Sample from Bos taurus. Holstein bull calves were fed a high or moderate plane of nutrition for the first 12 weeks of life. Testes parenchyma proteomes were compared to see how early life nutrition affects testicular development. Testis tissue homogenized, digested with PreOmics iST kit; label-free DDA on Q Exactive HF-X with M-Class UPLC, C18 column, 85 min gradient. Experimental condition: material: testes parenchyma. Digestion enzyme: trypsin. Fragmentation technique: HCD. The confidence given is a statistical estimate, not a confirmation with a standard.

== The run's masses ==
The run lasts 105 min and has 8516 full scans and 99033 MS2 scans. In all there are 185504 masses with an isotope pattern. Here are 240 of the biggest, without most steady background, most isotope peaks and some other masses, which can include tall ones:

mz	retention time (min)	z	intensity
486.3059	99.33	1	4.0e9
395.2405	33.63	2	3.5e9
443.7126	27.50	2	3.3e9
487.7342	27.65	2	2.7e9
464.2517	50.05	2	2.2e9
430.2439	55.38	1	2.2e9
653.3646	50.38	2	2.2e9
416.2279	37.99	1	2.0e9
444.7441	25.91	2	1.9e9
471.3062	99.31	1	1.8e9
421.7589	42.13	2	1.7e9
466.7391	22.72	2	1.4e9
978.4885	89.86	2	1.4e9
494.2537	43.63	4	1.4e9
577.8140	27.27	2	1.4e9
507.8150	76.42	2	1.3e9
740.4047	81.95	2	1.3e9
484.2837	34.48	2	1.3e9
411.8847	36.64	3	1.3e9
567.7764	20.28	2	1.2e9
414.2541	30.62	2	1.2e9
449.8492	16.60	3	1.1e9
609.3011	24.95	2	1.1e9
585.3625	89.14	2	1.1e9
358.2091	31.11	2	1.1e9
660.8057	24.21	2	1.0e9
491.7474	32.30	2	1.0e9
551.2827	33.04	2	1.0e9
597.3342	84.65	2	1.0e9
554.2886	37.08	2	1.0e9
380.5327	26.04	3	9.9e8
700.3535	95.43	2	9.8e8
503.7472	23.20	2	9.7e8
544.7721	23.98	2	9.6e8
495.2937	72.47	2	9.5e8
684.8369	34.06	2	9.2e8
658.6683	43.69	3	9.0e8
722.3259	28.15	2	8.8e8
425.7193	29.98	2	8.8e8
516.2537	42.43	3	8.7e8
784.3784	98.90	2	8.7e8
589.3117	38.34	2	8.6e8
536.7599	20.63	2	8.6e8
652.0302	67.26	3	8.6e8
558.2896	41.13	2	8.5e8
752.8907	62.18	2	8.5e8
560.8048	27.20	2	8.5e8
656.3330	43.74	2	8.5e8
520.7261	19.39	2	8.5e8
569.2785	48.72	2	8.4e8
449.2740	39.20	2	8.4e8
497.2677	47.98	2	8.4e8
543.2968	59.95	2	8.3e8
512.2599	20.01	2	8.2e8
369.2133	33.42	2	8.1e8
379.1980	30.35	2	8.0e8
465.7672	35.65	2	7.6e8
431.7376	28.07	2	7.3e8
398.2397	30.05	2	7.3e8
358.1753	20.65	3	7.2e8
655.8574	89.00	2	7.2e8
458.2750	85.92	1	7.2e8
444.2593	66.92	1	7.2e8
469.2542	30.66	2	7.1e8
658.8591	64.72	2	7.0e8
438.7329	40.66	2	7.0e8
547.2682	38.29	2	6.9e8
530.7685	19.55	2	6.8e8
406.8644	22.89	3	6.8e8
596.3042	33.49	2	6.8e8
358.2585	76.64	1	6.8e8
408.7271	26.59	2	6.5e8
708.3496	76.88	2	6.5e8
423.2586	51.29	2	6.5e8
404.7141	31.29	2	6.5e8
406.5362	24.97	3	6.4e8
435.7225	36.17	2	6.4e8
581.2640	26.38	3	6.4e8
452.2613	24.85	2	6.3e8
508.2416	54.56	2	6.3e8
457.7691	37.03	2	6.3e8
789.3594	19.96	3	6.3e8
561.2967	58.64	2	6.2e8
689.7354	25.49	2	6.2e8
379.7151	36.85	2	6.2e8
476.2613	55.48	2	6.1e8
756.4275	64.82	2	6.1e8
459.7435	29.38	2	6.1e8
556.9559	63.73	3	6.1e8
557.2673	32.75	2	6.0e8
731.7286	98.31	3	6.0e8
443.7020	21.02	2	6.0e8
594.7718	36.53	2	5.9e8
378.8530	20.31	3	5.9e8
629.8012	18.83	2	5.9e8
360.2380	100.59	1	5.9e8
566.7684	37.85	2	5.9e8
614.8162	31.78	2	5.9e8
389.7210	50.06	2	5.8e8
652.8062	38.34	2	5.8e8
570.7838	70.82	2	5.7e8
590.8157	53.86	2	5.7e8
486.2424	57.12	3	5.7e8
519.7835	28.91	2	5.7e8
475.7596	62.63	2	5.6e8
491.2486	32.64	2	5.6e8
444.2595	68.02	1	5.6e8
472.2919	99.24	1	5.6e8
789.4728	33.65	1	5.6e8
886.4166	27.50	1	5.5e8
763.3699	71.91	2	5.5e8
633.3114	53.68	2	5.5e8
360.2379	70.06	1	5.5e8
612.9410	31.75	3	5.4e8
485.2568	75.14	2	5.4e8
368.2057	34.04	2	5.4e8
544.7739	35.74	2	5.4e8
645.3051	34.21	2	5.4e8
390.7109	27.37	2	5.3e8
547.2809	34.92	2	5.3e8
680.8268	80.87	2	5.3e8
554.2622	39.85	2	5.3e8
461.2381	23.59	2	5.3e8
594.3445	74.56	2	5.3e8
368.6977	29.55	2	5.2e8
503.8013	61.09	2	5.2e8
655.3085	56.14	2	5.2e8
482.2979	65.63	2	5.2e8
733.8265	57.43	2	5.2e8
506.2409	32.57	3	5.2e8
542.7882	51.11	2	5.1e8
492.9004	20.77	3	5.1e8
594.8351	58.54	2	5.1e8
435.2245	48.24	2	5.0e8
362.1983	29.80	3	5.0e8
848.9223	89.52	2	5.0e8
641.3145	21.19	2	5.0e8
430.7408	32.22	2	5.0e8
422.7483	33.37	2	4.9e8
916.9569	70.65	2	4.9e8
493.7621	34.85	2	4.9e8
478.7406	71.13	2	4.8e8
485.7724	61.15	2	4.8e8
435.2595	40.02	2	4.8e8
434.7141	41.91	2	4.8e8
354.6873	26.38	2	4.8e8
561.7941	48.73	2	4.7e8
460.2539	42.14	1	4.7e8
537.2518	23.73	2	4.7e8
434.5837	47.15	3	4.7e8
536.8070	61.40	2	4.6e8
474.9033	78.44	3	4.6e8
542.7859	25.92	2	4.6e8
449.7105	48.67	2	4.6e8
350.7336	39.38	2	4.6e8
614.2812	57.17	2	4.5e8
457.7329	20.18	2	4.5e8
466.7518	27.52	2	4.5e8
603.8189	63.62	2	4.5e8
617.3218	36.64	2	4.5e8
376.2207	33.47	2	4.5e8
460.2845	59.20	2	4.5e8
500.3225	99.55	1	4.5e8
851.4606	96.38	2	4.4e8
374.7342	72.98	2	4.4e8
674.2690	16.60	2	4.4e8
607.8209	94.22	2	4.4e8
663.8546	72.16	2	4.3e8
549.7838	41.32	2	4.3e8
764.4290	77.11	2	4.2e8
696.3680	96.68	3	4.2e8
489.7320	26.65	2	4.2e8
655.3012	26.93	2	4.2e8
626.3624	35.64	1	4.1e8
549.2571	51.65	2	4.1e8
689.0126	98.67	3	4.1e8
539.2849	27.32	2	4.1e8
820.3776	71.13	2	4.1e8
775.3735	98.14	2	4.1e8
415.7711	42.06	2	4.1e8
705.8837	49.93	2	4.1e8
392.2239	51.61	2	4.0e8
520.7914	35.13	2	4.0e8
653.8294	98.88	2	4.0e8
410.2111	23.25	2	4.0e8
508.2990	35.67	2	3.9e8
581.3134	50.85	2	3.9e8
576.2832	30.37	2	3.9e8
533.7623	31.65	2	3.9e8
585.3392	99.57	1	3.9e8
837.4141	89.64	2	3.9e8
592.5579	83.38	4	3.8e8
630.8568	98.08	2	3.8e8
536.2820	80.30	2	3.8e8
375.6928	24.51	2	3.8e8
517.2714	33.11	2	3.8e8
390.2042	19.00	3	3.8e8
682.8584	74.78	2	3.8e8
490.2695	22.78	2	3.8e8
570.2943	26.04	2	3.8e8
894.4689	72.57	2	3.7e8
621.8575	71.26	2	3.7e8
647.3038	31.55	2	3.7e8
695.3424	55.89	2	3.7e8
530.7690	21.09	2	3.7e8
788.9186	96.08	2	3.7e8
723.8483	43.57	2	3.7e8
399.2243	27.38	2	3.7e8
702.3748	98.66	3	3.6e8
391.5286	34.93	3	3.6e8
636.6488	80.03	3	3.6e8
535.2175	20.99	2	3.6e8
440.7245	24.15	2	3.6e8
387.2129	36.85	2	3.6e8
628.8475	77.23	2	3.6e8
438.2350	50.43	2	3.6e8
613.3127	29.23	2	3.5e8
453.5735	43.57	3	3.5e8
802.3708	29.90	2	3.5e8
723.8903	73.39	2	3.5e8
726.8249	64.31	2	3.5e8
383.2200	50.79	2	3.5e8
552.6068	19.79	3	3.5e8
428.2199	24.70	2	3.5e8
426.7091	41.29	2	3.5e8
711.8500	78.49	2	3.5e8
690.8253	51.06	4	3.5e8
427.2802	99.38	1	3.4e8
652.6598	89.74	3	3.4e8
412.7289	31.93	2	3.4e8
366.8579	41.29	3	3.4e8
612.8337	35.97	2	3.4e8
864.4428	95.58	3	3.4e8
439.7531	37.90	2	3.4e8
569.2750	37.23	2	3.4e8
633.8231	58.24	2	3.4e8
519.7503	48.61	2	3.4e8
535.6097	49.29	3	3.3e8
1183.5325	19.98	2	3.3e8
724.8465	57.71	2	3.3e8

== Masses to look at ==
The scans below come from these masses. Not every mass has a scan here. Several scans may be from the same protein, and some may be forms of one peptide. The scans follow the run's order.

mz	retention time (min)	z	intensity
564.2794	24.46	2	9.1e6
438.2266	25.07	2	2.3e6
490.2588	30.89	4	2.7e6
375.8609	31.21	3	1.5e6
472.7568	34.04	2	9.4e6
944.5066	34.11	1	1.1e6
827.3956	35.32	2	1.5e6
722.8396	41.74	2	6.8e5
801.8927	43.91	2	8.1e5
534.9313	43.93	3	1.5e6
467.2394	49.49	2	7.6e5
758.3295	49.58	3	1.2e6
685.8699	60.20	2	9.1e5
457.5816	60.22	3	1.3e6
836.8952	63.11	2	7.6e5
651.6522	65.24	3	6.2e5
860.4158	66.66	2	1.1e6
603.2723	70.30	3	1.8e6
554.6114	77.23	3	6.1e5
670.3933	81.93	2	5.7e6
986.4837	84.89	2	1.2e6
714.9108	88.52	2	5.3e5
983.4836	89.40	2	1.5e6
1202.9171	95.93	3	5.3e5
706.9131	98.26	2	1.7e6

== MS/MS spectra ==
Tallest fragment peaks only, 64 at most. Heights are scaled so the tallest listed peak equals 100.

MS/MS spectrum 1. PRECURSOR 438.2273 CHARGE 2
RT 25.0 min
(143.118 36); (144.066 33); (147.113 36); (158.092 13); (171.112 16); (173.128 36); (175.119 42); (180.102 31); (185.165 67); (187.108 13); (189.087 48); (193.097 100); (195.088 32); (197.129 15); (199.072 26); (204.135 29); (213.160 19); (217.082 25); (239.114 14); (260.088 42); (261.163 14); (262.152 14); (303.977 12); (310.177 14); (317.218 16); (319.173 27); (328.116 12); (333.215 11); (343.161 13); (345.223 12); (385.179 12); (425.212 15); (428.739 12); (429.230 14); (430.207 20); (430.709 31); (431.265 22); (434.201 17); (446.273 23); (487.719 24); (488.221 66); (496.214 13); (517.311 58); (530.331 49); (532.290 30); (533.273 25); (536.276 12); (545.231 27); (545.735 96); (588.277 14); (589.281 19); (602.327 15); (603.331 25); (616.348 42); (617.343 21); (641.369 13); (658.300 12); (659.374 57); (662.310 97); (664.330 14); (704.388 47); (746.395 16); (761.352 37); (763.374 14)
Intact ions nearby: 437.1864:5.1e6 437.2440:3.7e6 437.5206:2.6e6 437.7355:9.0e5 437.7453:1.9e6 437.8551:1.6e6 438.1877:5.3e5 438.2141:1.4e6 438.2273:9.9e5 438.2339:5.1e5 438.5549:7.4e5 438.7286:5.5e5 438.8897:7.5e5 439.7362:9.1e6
Ion assignments: 147.11 (y1 +K) | 204.14 (y2 +G) | 317.22 (y3 +I) | 431.27 (y4 +N) | 530.33 (y5 +V) | 659.37 (y6 +E) | 217.08 (b2 +DT) | 187.11 (y2-NH3) | 641.37 (y6-H2O) | 199.07 (b2-H2O) | 328.12 (b3-H2O) | 189.09 (a2)
Top hit: DTEVNIGK
Conf.: secure, 99%

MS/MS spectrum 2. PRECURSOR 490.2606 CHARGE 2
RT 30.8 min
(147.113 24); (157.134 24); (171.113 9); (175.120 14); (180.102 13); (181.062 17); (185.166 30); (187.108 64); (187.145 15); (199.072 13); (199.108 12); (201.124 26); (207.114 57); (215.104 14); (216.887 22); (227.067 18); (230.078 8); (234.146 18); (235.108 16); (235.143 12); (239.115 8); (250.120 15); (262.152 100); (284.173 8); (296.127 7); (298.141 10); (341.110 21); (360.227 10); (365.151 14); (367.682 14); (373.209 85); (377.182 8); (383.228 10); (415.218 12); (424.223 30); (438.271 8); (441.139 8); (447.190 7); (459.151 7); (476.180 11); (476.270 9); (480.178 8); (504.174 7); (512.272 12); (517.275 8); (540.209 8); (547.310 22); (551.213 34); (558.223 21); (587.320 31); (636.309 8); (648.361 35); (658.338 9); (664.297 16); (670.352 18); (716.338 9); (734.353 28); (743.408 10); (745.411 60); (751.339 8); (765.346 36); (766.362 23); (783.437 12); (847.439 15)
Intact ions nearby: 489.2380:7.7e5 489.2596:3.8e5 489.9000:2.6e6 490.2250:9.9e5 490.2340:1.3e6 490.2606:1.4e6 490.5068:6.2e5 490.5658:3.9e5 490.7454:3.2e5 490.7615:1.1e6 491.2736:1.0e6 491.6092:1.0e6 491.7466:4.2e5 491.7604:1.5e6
Ion assignments: 147.11 (y1 +K) | 234.15 (y2 +S) | 476.27 (y4 +LE) | 547.31 (y5 +A) | 648.36 (y6 +T) | 745.41 (y7 +P) | 373.21 (y7^2) | 235.11 (b2 +YA) | 207.11 (a2) | 383.23 (int PTAL) | 415.22 (int TALE) | 512.27 (int PTALE)
Top hit: YAPTALESK
Conf.: secure, 99%

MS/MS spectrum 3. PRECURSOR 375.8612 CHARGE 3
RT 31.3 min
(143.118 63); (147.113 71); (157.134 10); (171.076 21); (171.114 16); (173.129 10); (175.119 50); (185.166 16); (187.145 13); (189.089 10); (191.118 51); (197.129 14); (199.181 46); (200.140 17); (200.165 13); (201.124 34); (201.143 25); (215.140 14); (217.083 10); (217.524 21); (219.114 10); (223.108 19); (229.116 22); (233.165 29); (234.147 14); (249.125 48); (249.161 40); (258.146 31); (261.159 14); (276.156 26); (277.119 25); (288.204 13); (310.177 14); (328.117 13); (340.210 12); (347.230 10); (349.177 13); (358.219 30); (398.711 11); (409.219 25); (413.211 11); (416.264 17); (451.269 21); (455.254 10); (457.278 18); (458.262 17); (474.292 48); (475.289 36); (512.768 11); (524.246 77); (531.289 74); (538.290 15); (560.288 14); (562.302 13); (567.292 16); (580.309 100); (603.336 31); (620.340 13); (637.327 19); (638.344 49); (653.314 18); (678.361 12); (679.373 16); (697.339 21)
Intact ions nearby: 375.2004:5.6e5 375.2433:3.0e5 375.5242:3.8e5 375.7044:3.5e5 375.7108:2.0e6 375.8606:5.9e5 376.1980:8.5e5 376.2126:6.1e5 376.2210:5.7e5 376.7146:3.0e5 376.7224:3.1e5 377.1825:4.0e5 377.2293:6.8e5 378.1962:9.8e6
Ion assignments: 147.11 (y1 +K) | 276.16 (y2 +E) | 560.29 (y4 +HF) | 697.34 (y5 +H) | 349.18 (y5^2) | 398.71 (y6^2 +V) | 455.25 (y7^2 +L) | 512.77 (y8^2 +D) | 217.08 (b2 +TD) | 258.15 (y2-H2O) | 189.09 (a2)
Top hit: TDLVHHFEK
Conf.: probable, 90%

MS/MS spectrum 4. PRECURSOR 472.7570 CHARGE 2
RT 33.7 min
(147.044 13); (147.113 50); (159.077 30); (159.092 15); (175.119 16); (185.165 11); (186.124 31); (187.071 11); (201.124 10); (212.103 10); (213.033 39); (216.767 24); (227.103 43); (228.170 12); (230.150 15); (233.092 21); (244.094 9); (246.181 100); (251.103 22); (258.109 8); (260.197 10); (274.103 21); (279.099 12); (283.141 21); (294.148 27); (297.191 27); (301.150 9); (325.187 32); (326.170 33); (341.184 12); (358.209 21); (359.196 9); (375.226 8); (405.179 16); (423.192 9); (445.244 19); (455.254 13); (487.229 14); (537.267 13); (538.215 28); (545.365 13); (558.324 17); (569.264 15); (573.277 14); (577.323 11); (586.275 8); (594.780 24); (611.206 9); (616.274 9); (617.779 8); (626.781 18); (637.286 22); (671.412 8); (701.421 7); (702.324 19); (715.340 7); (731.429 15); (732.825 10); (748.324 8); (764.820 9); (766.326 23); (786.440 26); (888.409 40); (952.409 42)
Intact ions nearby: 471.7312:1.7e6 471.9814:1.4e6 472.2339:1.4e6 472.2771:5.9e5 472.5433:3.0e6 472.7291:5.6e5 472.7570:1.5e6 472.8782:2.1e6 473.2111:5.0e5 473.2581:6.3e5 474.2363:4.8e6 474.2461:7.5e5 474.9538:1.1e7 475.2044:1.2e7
Ion assignments: 147.11 (y1 +K) | 358.21 (y3 +PN) | 445.24 (y4 +S) | 558.32 (y5 +L) | 671.41 (y6 +L) | 786.44 (y7 +D) | 159.08 (b2 +SA) | 274.10 (b3 +D) | 341.18 (y3-NH3)
Top hit: SADLLSPNK
Conf.: secure, 99%
Another precursor seems to contribute: YDGKWEVDEM(ox)K/3 at m/z 472.54, with 279.10 (b2) | 294.15 (y2) | 423.19 (y3) | 538.22 (y4) | 637.29 (y5) | 766.33 (y6) | 952.41 (y7)

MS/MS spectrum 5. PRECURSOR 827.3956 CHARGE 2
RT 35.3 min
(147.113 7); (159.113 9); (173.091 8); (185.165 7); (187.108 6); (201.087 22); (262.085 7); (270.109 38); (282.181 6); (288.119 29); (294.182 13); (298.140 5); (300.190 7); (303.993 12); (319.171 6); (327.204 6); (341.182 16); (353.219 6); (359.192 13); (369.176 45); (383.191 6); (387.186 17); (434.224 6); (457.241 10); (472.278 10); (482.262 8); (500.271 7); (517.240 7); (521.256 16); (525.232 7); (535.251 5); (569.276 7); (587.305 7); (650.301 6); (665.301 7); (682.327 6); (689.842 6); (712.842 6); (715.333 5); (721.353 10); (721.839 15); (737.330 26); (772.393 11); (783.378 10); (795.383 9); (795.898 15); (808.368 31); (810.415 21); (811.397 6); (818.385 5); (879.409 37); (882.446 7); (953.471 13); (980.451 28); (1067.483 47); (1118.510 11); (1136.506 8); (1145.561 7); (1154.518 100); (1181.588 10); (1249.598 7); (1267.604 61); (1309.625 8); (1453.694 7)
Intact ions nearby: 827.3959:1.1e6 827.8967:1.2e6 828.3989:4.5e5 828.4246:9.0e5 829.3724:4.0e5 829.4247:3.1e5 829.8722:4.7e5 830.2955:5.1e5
Ion assignments: 147.11 (y1 +K) | 434.22 (y4 +TAD) | 521.26 (y5 +S) | 650.30 (y6 +E) | 737.33 (y7 +S) | 808.37 (y8 +A) | 879.41 (y9 +A) | 980.45 (y10 +T) | 1067.48 (y11 +S) | 1154.52 (y12 +S) | 1267.60 (y13 +L) | 1453.69 (y15 +SV) | 201.09 (b2 +AE) | 288.12 (b3 +S) | 387.19 (b4 +V) | 500.27 (b5 +L) | 587.31 (b6 +S) | 1136.51 (y12-H2O) | 1249.60 (y13-H2O) | 270.11 (b3-H2O) | 369.18 (b4-H2O) | 482.26 (b5-H2O) | 173.09 (a2) | 359.19 (a4) | 472.28 (a5) | 818.39 (p-H2O^2) | 159.11 (int SV-CO) | 187.11 (int SV) | 282.18 (int SVL-H2O) | 300.19 (int SVL)
Top hit: AESVLSSTAASESTADK
Conf.: secure, 99%

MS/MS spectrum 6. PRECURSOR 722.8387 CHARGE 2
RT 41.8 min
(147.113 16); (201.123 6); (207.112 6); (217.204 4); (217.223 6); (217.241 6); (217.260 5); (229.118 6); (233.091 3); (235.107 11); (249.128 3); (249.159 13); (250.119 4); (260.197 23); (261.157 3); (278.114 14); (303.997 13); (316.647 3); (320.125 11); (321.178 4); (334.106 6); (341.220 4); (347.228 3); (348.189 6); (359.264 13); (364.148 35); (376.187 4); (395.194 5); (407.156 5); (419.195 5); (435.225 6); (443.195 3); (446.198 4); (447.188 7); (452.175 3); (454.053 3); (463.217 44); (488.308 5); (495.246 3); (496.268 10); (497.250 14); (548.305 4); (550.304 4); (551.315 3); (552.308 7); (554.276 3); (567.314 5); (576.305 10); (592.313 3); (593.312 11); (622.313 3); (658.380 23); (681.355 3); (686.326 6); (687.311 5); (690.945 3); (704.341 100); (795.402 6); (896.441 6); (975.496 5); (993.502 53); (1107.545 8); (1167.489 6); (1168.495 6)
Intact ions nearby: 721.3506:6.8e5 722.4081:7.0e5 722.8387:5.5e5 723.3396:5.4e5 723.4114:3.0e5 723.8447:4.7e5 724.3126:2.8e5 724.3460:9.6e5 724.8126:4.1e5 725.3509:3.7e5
Ion assignments: 147.11 (y1 +K) | 567.31 (y5) | 681.36 (y6 +N) | 795.40 (y7 +N) | 896.44 (y8 +T) | 993.50 (y9 +P) | 497.25 (y9^2) | 1107.55 (y10 +N) | 554.28 (y10^2) | 452.18 (b4) | 975.50 (y9-H2O) | 320.13 (b3-H2O)
Top hit: SSYNPTNNFSSVK
Conf.: secure, 99%

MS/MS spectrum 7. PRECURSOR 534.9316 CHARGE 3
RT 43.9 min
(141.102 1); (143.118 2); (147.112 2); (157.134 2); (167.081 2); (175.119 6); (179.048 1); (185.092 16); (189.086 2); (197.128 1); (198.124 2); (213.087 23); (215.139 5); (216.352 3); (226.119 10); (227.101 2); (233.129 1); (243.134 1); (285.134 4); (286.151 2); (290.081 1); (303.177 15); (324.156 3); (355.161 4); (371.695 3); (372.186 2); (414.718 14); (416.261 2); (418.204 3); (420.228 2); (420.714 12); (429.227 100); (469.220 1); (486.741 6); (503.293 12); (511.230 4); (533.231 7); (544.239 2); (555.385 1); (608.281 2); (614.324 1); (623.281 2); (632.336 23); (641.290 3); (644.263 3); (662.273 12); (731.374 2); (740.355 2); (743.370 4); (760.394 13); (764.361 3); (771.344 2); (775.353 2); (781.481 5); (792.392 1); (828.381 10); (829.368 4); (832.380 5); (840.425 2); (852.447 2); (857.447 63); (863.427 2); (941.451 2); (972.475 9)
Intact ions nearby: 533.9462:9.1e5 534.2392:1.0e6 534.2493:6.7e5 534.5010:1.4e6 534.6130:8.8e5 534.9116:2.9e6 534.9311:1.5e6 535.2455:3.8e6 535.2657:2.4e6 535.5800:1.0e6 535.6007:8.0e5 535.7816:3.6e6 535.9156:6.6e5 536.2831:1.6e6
Ion assignments: 147.11 (y1 +K) | 764.36 (y6) | 863.43 (y7 +V) | 641.29 (b6) | 740.36 (b7 +V) | 372.19 (y3-H2O) | 623.28 (b6-H2O)
Top hit: HTSESVVVTC(cam)LENK
Conf.: probable, 90%

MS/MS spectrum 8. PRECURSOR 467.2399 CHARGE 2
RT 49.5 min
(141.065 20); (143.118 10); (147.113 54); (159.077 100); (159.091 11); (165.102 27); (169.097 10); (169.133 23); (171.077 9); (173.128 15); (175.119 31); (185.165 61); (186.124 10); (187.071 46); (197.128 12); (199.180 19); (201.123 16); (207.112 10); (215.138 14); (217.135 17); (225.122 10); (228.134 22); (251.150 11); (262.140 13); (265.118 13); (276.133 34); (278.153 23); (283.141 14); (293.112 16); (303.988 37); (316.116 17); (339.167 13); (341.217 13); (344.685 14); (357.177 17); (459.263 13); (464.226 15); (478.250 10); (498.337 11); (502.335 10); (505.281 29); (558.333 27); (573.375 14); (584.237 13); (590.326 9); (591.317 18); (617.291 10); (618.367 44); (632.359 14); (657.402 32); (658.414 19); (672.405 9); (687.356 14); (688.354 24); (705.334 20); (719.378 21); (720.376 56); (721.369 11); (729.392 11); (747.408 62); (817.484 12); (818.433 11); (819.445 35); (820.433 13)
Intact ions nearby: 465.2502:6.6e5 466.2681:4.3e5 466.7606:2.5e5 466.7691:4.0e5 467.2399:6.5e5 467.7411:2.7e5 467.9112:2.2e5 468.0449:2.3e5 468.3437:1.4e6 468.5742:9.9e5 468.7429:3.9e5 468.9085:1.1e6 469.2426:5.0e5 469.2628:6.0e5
Ion assignments: 147.11 (y1 +K) | 278.15 (y2 +M) | 505.28 (y4 +NI) | 618.37 (y5 +L) | 747.41 (y6 +E) | 187.07 (b2 +DA) | 316.12 (b3 +E) | 729.39 (y6-H2O) | 159.08 (a2) | 339.17 (int ELN-H2O) | 341.22 (int LNI) | 357.18 (int ELN)
Top hit: DAELNIMK
Conf.: secure, 99%

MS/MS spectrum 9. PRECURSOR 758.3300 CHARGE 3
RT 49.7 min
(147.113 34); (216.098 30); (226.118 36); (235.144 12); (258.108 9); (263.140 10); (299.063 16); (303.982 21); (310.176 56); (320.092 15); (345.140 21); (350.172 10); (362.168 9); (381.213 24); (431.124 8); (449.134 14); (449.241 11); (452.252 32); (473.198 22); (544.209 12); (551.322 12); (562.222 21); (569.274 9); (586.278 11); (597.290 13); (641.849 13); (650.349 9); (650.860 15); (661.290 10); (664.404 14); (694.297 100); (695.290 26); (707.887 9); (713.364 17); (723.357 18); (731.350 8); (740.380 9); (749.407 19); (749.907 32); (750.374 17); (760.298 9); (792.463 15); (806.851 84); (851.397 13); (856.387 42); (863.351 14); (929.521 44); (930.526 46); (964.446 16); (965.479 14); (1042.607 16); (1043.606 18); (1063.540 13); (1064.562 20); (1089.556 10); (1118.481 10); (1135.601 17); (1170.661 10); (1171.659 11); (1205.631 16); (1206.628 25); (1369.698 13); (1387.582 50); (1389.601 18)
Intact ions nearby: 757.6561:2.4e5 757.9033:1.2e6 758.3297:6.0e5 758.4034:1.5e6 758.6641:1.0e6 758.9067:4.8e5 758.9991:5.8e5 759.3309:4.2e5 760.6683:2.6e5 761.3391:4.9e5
Ion assignments: 760.30 (y5) | 1118.48 (y9) | 1387.58 (y12 +PGD) | 694.30 (y12^2) | 806.85 (y14^2 +PQ) | 856.39 (y15^2 +V) | 320.09 (b3 +DGM(ox)) | 449.13 (b4 +E) | 562.22 (b5 +L) | 661.29 (b6 +V) | 431.12 (b4-H2O) | 544.21 (b5-H2O) | 597.29 (b6-CH4SO)
Top hit: DGM(ox)ELVPQPGDSASLC(cam)QC(cam)HR
Conf.: probable, 90%
Another precursor seems to contribute: TNEQIHQLVAAYK/2 at m/z 757.90, with 147.11 (y1) | 216.10 (b2) | 310.18 (y2) | 345.14 (b3) | 381.21 (y3) | 452.25 (y4) | 473.20 (b4) | 551.32 (y5) | 664.40 (y6) | 792.46 (y7) | 851.40 (b7) | 929.52 (y8) | 1042.61 (y9) | 1170.66 (y10) | 1205.63 (b11)

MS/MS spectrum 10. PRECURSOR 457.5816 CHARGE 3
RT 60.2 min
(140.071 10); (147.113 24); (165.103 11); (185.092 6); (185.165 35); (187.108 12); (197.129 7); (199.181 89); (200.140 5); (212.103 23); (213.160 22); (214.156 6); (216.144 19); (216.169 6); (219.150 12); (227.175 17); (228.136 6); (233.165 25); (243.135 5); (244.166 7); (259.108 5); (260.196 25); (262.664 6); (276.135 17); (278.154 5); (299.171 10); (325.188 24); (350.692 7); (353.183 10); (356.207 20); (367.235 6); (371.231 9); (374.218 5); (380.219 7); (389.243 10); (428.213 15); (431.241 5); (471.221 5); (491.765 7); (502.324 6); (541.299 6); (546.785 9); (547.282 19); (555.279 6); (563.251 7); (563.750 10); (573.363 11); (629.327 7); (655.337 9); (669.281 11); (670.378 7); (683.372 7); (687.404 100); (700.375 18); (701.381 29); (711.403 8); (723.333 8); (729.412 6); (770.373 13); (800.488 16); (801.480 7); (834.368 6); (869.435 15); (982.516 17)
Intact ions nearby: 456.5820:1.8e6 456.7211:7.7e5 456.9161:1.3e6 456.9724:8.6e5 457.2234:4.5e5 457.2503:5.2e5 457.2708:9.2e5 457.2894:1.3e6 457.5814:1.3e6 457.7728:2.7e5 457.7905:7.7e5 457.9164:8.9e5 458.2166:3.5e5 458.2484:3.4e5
Ion assignments: 147.11 (y1 +K) | 260.20 (y2 +I) | 389.24 (y3 +E) | 655.34 (y5 +HE) | 770.37 (y6 +D) | 869.44 (y7 +V) | 491.77 (y8^2 +L) | 629.33 (y10^2 +FQ) | 371.23 (y3-H2O) | 546.79 (y9-H2O^2) | 547.28 (y9-NH3^2) | 233.17 (a2)
Top hit: IFQLVDHEEIK
Conf.: secure, 99%

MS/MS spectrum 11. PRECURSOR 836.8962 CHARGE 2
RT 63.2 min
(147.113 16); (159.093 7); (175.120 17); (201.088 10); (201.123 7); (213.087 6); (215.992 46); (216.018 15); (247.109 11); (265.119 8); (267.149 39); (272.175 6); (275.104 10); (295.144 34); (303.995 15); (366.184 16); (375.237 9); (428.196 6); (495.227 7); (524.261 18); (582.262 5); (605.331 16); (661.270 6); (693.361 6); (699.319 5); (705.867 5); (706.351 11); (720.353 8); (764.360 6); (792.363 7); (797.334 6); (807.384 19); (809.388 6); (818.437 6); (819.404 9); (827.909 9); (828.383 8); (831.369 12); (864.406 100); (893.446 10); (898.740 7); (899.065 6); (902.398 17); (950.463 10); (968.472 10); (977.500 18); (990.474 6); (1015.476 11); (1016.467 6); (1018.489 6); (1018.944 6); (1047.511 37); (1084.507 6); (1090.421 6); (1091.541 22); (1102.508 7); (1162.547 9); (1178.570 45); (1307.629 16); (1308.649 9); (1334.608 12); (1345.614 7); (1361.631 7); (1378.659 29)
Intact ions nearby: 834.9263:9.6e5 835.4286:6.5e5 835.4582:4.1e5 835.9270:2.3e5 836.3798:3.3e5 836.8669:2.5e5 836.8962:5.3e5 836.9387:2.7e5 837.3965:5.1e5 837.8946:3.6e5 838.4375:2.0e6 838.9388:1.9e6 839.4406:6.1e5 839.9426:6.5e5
Ion assignments: 175.12 (y1 +R) | 375.24 (y3 +SI) | 605.33 (y5 +TE) | 720.35 (y6 +D) | 807.38 (y7 +S) | 864.41 (y8 +G) | 977.50 (y9 +L) | 1091.54 (y10 +N) | 1178.57 (y11 +S) | 1307.63 (y12 +E) | 1378.66 (y13 +A) | 295.14 (b2 +FF) | 366.18 (b3 +A) | 495.23 (b4 +E) | 582.26 (b5 +S) | 809.39 (b7 +NL) | 1361.63 (y13-NH3) | 792.36 (b7-NH3) | 267.15 (a2) | 827.91 (p-H2O^2) | 828.38 (p-NH3^2) | 201.09 (int AE) | 201.12 (int SI)
Top hit: FFAESNLGSDTESIR
Conf.: secure, 99%

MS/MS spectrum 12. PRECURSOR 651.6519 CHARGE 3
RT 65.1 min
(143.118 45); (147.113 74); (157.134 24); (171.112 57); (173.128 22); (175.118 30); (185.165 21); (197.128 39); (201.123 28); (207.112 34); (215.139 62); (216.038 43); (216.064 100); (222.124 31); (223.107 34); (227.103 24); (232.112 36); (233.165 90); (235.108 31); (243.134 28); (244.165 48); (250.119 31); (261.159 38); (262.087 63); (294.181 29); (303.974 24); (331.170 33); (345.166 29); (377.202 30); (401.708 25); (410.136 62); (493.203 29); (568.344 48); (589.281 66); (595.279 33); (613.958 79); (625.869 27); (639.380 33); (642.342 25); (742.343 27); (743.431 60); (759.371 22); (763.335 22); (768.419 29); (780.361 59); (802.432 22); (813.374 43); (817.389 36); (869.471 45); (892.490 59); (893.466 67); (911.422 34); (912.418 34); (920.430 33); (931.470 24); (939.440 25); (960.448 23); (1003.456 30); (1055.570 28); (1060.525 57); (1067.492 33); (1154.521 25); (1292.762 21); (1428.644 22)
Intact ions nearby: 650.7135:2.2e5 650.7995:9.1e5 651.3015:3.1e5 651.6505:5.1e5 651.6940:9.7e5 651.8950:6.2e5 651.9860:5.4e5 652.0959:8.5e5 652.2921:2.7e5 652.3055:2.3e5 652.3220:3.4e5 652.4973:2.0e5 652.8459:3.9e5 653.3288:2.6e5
Ion assignments: 147.11 (y1 +K) | 294.18 (y2 +F) | 595.28 (y5 +N(deam)GE) | 742.34 (y6 +F) | 813.37 (y7 +A) | 960.45 (y8 +F) | 1428.64 (y12) | 920.43 (y16^2) | 613.96 (y16^3) | 232.11 (y4-NH3^2) | 911.42 (y16-H2O^2)
Top hit: IPEGKPENQFAFN(deam)GEFK
Conf.: probable, 85%

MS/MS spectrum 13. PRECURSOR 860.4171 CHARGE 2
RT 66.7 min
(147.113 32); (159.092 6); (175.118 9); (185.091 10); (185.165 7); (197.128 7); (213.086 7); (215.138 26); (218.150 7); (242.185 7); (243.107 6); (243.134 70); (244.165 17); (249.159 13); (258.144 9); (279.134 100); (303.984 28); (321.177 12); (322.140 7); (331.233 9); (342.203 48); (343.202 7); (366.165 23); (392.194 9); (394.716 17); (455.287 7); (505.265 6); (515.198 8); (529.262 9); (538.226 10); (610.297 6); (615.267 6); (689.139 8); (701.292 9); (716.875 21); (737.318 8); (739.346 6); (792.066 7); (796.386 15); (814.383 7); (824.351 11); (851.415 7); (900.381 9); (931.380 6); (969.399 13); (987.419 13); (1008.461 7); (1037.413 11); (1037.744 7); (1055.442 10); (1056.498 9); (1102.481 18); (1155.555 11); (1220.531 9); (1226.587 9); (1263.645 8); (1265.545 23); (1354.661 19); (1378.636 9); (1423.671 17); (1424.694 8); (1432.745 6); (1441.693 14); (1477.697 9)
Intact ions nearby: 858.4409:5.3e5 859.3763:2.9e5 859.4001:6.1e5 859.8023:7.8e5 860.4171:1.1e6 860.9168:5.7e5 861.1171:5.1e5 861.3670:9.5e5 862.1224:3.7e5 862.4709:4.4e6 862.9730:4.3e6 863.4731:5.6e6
Ion assignments: 279.13 (y2 +PY) | 366.17 (y3 +S) | 1102.48 (y10) | 1265.55 (y11 +Y) | 1378.64 (y12 +L) | 1477.70 (y13 +V) | 739.35 (y13^2) | 243.13 (b2 +IE) | 342.20 (b3 +V) | 455.29 (b4 +L) | 1056.50 (b9) | 1155.56 (b10 +V) | 1354.66 (b12 +AQ) | 1441.69 (b13 +S) | 392.19 (y7-H2O^2) | 1423.67 (b13-H2O) | 215.14 (a2) | 851.42 (p-H2O^2) | 185.09 (int SP) | 505.27 (int EVLY)
Top hit: IEVLYGDEHVAQSPY
Conf.: secure, 99%

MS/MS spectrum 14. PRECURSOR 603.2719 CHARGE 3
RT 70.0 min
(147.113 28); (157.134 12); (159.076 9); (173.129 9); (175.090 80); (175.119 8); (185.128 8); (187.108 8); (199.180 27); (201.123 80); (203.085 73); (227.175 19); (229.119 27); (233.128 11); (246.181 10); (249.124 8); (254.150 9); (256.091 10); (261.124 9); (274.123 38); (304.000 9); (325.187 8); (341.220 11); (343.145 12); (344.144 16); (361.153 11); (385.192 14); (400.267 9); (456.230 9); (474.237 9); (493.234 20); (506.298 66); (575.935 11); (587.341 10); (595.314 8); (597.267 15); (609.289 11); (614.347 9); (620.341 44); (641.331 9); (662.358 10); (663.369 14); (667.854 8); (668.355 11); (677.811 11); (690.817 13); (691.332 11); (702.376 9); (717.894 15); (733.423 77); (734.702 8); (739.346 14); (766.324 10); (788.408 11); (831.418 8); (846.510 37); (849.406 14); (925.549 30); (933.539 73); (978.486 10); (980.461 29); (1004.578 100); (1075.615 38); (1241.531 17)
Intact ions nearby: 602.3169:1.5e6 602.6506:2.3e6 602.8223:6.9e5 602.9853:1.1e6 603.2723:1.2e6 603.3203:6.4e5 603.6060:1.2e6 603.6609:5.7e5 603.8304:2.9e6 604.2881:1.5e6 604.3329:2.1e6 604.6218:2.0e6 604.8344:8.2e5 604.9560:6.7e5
Ion assignments: 147.11 (y1 +K) | 641.33 (y5) | 788.41 (y6 +F) | 609.29 (y9^2 +YEH) | 690.82 (y10^2 +Y) | 739.35 (y11^2 +P) | 493.23 (y11^3) | 597.27 (p-H2O^3)
Top hit: QDSPYYEHFYM(ox)ALK
Conf.: favoured, 65%

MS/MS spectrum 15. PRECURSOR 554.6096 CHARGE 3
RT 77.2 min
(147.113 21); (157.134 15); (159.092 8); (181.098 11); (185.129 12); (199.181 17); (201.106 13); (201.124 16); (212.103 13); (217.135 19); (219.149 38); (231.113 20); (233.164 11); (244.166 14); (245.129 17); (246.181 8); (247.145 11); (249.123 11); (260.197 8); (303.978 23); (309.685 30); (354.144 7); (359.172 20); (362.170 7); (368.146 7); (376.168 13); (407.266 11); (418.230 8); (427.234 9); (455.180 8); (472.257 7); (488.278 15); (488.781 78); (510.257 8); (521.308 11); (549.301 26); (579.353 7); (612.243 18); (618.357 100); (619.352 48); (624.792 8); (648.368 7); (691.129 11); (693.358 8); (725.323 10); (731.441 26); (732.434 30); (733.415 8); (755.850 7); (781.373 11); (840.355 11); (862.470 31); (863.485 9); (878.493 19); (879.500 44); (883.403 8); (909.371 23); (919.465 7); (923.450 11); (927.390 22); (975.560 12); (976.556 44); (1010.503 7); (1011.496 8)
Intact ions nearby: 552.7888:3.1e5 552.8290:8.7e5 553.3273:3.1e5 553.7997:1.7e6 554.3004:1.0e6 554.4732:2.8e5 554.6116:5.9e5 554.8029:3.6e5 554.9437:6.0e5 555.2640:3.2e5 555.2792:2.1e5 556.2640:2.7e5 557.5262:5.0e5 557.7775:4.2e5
Ion assignments: 147.11 (y1 +K) | 260.20 (y2 +L) | 407.27 (y3 +F) | 521.31 (y4 +N) | 618.36 (y5 +P) | 309.69 (y5^2) | 693.36 (y12^2) | 612.24 (b5-H2O) | 725.32 (b6-H2O) | 840.36 (b7-H2O) | 927.39 (b8-H2O) | 249.12 (a2) | 354.14 (int SEH) | 359.17 (int PNF) | 472.26 (int PNFL)
Top hit: EFSEHIDSVPNFLK
Conf.: probable, 90%

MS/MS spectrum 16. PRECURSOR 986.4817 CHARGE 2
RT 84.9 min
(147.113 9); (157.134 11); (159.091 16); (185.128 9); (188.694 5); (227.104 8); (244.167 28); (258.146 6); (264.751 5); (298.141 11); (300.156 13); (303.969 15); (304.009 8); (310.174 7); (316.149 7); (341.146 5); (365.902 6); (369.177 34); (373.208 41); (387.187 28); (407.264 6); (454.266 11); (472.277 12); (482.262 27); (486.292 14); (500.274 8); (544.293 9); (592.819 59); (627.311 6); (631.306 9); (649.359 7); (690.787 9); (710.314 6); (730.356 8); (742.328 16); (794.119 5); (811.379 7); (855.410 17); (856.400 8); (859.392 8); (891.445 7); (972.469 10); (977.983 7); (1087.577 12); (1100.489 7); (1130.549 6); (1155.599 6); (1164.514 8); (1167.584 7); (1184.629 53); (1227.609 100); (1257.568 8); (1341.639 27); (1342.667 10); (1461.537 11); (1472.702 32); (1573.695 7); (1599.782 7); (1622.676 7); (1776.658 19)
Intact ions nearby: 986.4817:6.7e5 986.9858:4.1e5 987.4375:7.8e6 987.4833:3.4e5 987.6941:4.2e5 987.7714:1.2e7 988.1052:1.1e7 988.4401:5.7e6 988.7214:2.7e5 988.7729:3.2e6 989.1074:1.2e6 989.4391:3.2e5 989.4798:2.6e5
Ion assignments: 147.11 (y1 +K) | 373.21 (y3 +PE) | 486.29 (y4 +I) | 730.36 (y6 +ED) | 859.39 (y7 +E) | 972.47 (y8 +L) | 1130.55 (y10 +GT) | 1227.61 (y11 +P) | 1341.64 (y12 +N) | 1472.70 (y13 +M) | 185.13 (b2 +AI) | 300.16 (b3 +D) | 387.19 (b4 +S) | 500.27 (b5 +I) | 631.31 (b6 +M) | 1599.78 (b15) | 258.15 (y2-H2O) | 369.18 (b4-H2O) | 482.26 (b5-H2O) | 157.13 (a2) | 472.28 (a5) | 977.98 (p-NH3^2) | 227.10 (int PE) | 298.14 (int IDS-H2O) | 316.15 (int IDS)
Top hit: AIDSIMNPGTLEEDIPEK
Conf.: secure, 99%

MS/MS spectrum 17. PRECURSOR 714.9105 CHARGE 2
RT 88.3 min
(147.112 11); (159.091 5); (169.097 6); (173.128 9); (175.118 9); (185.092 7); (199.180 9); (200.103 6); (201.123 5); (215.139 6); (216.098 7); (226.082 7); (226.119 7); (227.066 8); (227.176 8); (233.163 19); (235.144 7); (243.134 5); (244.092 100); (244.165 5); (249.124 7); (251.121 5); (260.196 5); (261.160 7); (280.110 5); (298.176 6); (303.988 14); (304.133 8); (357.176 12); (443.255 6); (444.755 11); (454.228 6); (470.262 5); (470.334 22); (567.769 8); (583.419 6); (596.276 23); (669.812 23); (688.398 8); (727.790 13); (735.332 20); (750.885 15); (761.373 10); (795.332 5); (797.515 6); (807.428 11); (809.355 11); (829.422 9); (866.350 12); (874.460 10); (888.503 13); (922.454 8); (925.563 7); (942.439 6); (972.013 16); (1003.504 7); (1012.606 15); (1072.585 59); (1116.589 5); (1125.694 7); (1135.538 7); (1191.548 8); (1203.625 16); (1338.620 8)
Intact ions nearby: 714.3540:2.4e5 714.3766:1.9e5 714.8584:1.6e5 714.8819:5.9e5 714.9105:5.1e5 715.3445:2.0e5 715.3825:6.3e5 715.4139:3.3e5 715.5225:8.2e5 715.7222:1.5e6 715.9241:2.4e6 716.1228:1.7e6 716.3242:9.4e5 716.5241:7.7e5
Ion assignments: 147.11 (y1 +K) | 260.20 (y2 +L) | 470.33 (y4 +PI) | 583.42 (y5 +I) | 797.52 (y7 +VD) | 925.56 (y8 +Q) | 1012.61 (y9 +S) | 1125.69 (y10 +L) | 304.13 (b3 +VGM(ox))
Top hit: VGM(ox)LSQVDIPILK
Conf.: probable, 90%
Another precursor seems to contribute: LLSLELQEELSR/2 at m/z 715.40, with 175.12 (y1) | 227.18 (b2) | 874.46 (y7) | 1003.50 (y8) | 1116.59 (y9) | 1203.63 (y10)

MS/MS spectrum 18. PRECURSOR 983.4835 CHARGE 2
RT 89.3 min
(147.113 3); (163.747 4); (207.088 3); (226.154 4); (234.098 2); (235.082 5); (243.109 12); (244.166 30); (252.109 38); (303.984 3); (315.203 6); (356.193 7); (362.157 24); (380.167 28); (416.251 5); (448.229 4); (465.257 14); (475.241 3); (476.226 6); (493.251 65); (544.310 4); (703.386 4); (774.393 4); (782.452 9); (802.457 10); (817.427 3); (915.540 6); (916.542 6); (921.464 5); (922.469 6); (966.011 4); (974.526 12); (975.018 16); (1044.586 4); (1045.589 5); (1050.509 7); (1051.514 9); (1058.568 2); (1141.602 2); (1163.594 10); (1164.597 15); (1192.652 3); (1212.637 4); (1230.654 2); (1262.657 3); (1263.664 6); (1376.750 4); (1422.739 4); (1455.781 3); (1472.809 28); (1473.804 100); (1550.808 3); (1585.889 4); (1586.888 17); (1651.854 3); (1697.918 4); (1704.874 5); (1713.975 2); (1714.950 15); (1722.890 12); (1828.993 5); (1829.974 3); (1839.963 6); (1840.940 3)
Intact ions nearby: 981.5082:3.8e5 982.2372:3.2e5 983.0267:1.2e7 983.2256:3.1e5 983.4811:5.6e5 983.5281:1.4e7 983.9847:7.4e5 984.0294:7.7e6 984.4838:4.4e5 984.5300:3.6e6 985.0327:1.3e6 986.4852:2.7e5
Ion assignments: 782.45 (y7) | 774.39 (y14^2)
Top hit: EAFASEDSSFLPNPSVLR
Conf.: uncertain, 60%

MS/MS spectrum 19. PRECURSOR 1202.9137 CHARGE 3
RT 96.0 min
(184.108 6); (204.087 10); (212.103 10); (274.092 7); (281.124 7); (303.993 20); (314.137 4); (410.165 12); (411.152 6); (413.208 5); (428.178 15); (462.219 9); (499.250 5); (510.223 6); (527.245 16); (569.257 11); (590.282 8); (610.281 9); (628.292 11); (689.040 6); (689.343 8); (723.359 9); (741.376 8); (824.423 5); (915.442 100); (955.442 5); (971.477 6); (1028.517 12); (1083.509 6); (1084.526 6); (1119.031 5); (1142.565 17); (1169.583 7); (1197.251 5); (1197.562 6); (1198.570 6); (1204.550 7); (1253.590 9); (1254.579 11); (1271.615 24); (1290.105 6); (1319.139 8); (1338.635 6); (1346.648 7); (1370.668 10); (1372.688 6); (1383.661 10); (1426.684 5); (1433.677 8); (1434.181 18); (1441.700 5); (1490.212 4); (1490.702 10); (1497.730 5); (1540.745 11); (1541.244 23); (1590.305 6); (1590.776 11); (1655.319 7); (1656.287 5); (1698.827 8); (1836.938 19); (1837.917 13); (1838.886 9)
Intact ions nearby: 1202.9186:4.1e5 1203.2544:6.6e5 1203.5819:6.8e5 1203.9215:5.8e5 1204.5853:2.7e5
Ion assignments: 462.22 (y4) | 590.28 (y5 +Q) | 689.34 (y6 +V) | 915.44 (y8 +PE) | 1028.52 (y9 +I) | 1142.57 (y10 +N) | 1271.62 (y11 +E) | 1370.67 (y12 +V) | 1441.70 (y13 +A) | 1698.83 (y15 +EQ) | 1433.68 (y25^2) | 1490.21 (y26^2 +L) | 1540.75 (y27^2 +T) | 212.10 (b2 +NP) | 428.18 (b4 +SE) | 527.25 (b5 +V) | 628.29 (b6 +T) | 741.38 (b7 +L) | 971.48 (b9 +TE) | 1083.51 (b19^2) | 1119.03 (b20^2 +A) | 1290.11 (b23^2 +VEN) | 1346.65 (b24^2 +I) | 1253.59 (y11-H2O) | 1254.58 (y11-NH3) | 281.12 (b3-H2O) | 410.17 (b4-H2O) | 411.15 (b4-NH3) | 510.22 (b5-NH3) | 610.28 (b6-H2O) | 723.36 (b7-H2O) | 824.42 (b8-H2O) | 1383.66 (b13-NH3) | 184.11 (a2) | 499.25 (a5) | 1197.25 (p-NH3^3) | 314.14 (int PSE) | 1434.18 (y25^2 iso1) | 1490.70 (y26^2 iso1) | 1541.24 (y27^2 iso1)
Top hit: NPSEVTLTEIQSTEHLEEQAVENIPEVQGEEK
Conf.: secure, 99%

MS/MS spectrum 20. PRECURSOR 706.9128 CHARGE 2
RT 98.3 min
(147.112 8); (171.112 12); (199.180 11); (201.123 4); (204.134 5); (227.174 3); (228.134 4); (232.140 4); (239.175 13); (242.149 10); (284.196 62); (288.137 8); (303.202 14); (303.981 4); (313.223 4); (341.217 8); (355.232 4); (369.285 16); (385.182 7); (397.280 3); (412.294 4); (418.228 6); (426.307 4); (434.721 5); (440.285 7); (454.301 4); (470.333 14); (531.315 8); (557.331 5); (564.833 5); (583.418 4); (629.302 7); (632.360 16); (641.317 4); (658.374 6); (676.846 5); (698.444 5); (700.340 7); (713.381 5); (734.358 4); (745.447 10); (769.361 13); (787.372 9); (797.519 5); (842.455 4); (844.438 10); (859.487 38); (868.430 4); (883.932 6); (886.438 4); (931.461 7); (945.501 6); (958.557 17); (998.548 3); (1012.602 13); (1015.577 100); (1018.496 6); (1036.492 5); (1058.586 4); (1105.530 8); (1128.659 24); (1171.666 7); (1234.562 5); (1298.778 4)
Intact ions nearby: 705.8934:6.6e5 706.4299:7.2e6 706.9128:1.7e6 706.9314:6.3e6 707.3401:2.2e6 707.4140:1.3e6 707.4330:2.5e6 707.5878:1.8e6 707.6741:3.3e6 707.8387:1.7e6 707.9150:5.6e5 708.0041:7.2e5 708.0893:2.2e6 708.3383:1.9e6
Relative to scan 17, the neutral mass is about 16.00 Da lighter. Recurring here: that scan's y1, y4, y5, y7 and y9. Moved by the same mass: that scan's b3 to 288.14.
Ion assignments: 147.11 (y1 +K) | 470.33 (y4 +PIL) | 583.42 (y5 +I) | 698.44 (y6 +D) | 797.52 (y7 +V) | 1012.60 (y9 +SQ) | 288.14 (b3 +VGM)
Top hit: VGMLSQVDIPILK
Conf.: probable, 90%
Another precursor seems to contribute: LGLIGVNLTLDGVK/2 at m/z 706.43, with 171.11 (b2) | 284.20 (b3) | 303.20 (y3) | 397.28 (b4) | 418.23 (y4) | 454.30 (b5) | 531.32 (y5) | 632.36 (y6) | 745.45 (y7) | 859.49 (y8) | 958.56 (y9) | 1015.58 (y10) | 1128.66 (y11)

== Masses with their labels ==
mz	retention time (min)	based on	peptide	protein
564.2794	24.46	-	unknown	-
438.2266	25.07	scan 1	DTEVNIGK	CRYBG3
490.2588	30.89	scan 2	YAPTALESK	CRYBG3
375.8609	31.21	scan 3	TDLVHHFEK	CRYBG3
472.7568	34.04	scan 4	SADLLSPNK	CRYBG3
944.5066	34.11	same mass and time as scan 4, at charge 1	SADLLSPNK	CRYBG3
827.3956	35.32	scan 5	AESVLSSTAASESTADK	CRYBG3
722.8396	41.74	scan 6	SSYNPTNNFSSVK	CRYBG3
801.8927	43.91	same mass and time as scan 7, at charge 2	HTSESVVVTC(cam)LENK	CRYBG3
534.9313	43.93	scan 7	HTSESVVVTC(cam)LENK	CRYBG3
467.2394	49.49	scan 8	DAELNIMK	CRYBG3
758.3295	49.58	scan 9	DGM(ox)ELVPQPGDSASLC(cam)QC(cam)HR	POGLUT3
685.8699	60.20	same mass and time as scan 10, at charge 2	IFQLVDHEEIK	CRYBG3
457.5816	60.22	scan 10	IFQLVDHEEIK	CRYBG3
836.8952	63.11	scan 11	FFAESNLGSDTESIR	CRYBG3
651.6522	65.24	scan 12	IPEGKPENQFAFN(deam)GEFK	PPA2
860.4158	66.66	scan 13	IEVLYGDEHVAQSPY	POGLUT3
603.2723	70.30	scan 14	QDSPYYEHFYM(ox)ALK (uncertain)	POGLUT3, if the peptide is right
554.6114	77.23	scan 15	EFSEHIDSVPNFLK	CRYBG3
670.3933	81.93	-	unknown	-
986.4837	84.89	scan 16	AIDSIMNPGTLEEDIPEK	CRYBG3
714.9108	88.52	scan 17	VGM(ox)LSQVDIPILK	CRYBG3
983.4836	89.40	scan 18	EAFASEDSSFLPNPSVLR (uncertain)	CRYBG3, if the peptide is right
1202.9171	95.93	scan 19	NPSEVTLTEIQSTEHLEEQAVENIPEVQGEEK	CRYBG3
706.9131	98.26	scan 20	VGMLSQVDIPILK	CRYBG3

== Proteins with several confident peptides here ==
- Scans 1, 2, 3, 4, 5, 6, 7, 8, 10, 11, 15, 16, 17, 19 and 20: 14 peptides of Crystallin beta-gamma domain containing 3 (CRYBG3, G3MZ11). These scans cover residues 442-450, 582-595, 651-663, 713-721, 762-778, 867-877, 1053-1065, 1207-1256, 1356-1370, 1505-1512, 1529-1536, 1976-1984 and 2427-2440 of its 2903 residues. Scan 18 may belong here too.
- Scans 9 and 13: 2 peptides of Protein O-glucosyltransferase 3 (POGLUT3, A0ABI0NR43). These scans cover residues 176-190 and 541-560 of its 568 residues. Scan 14 may belong here too.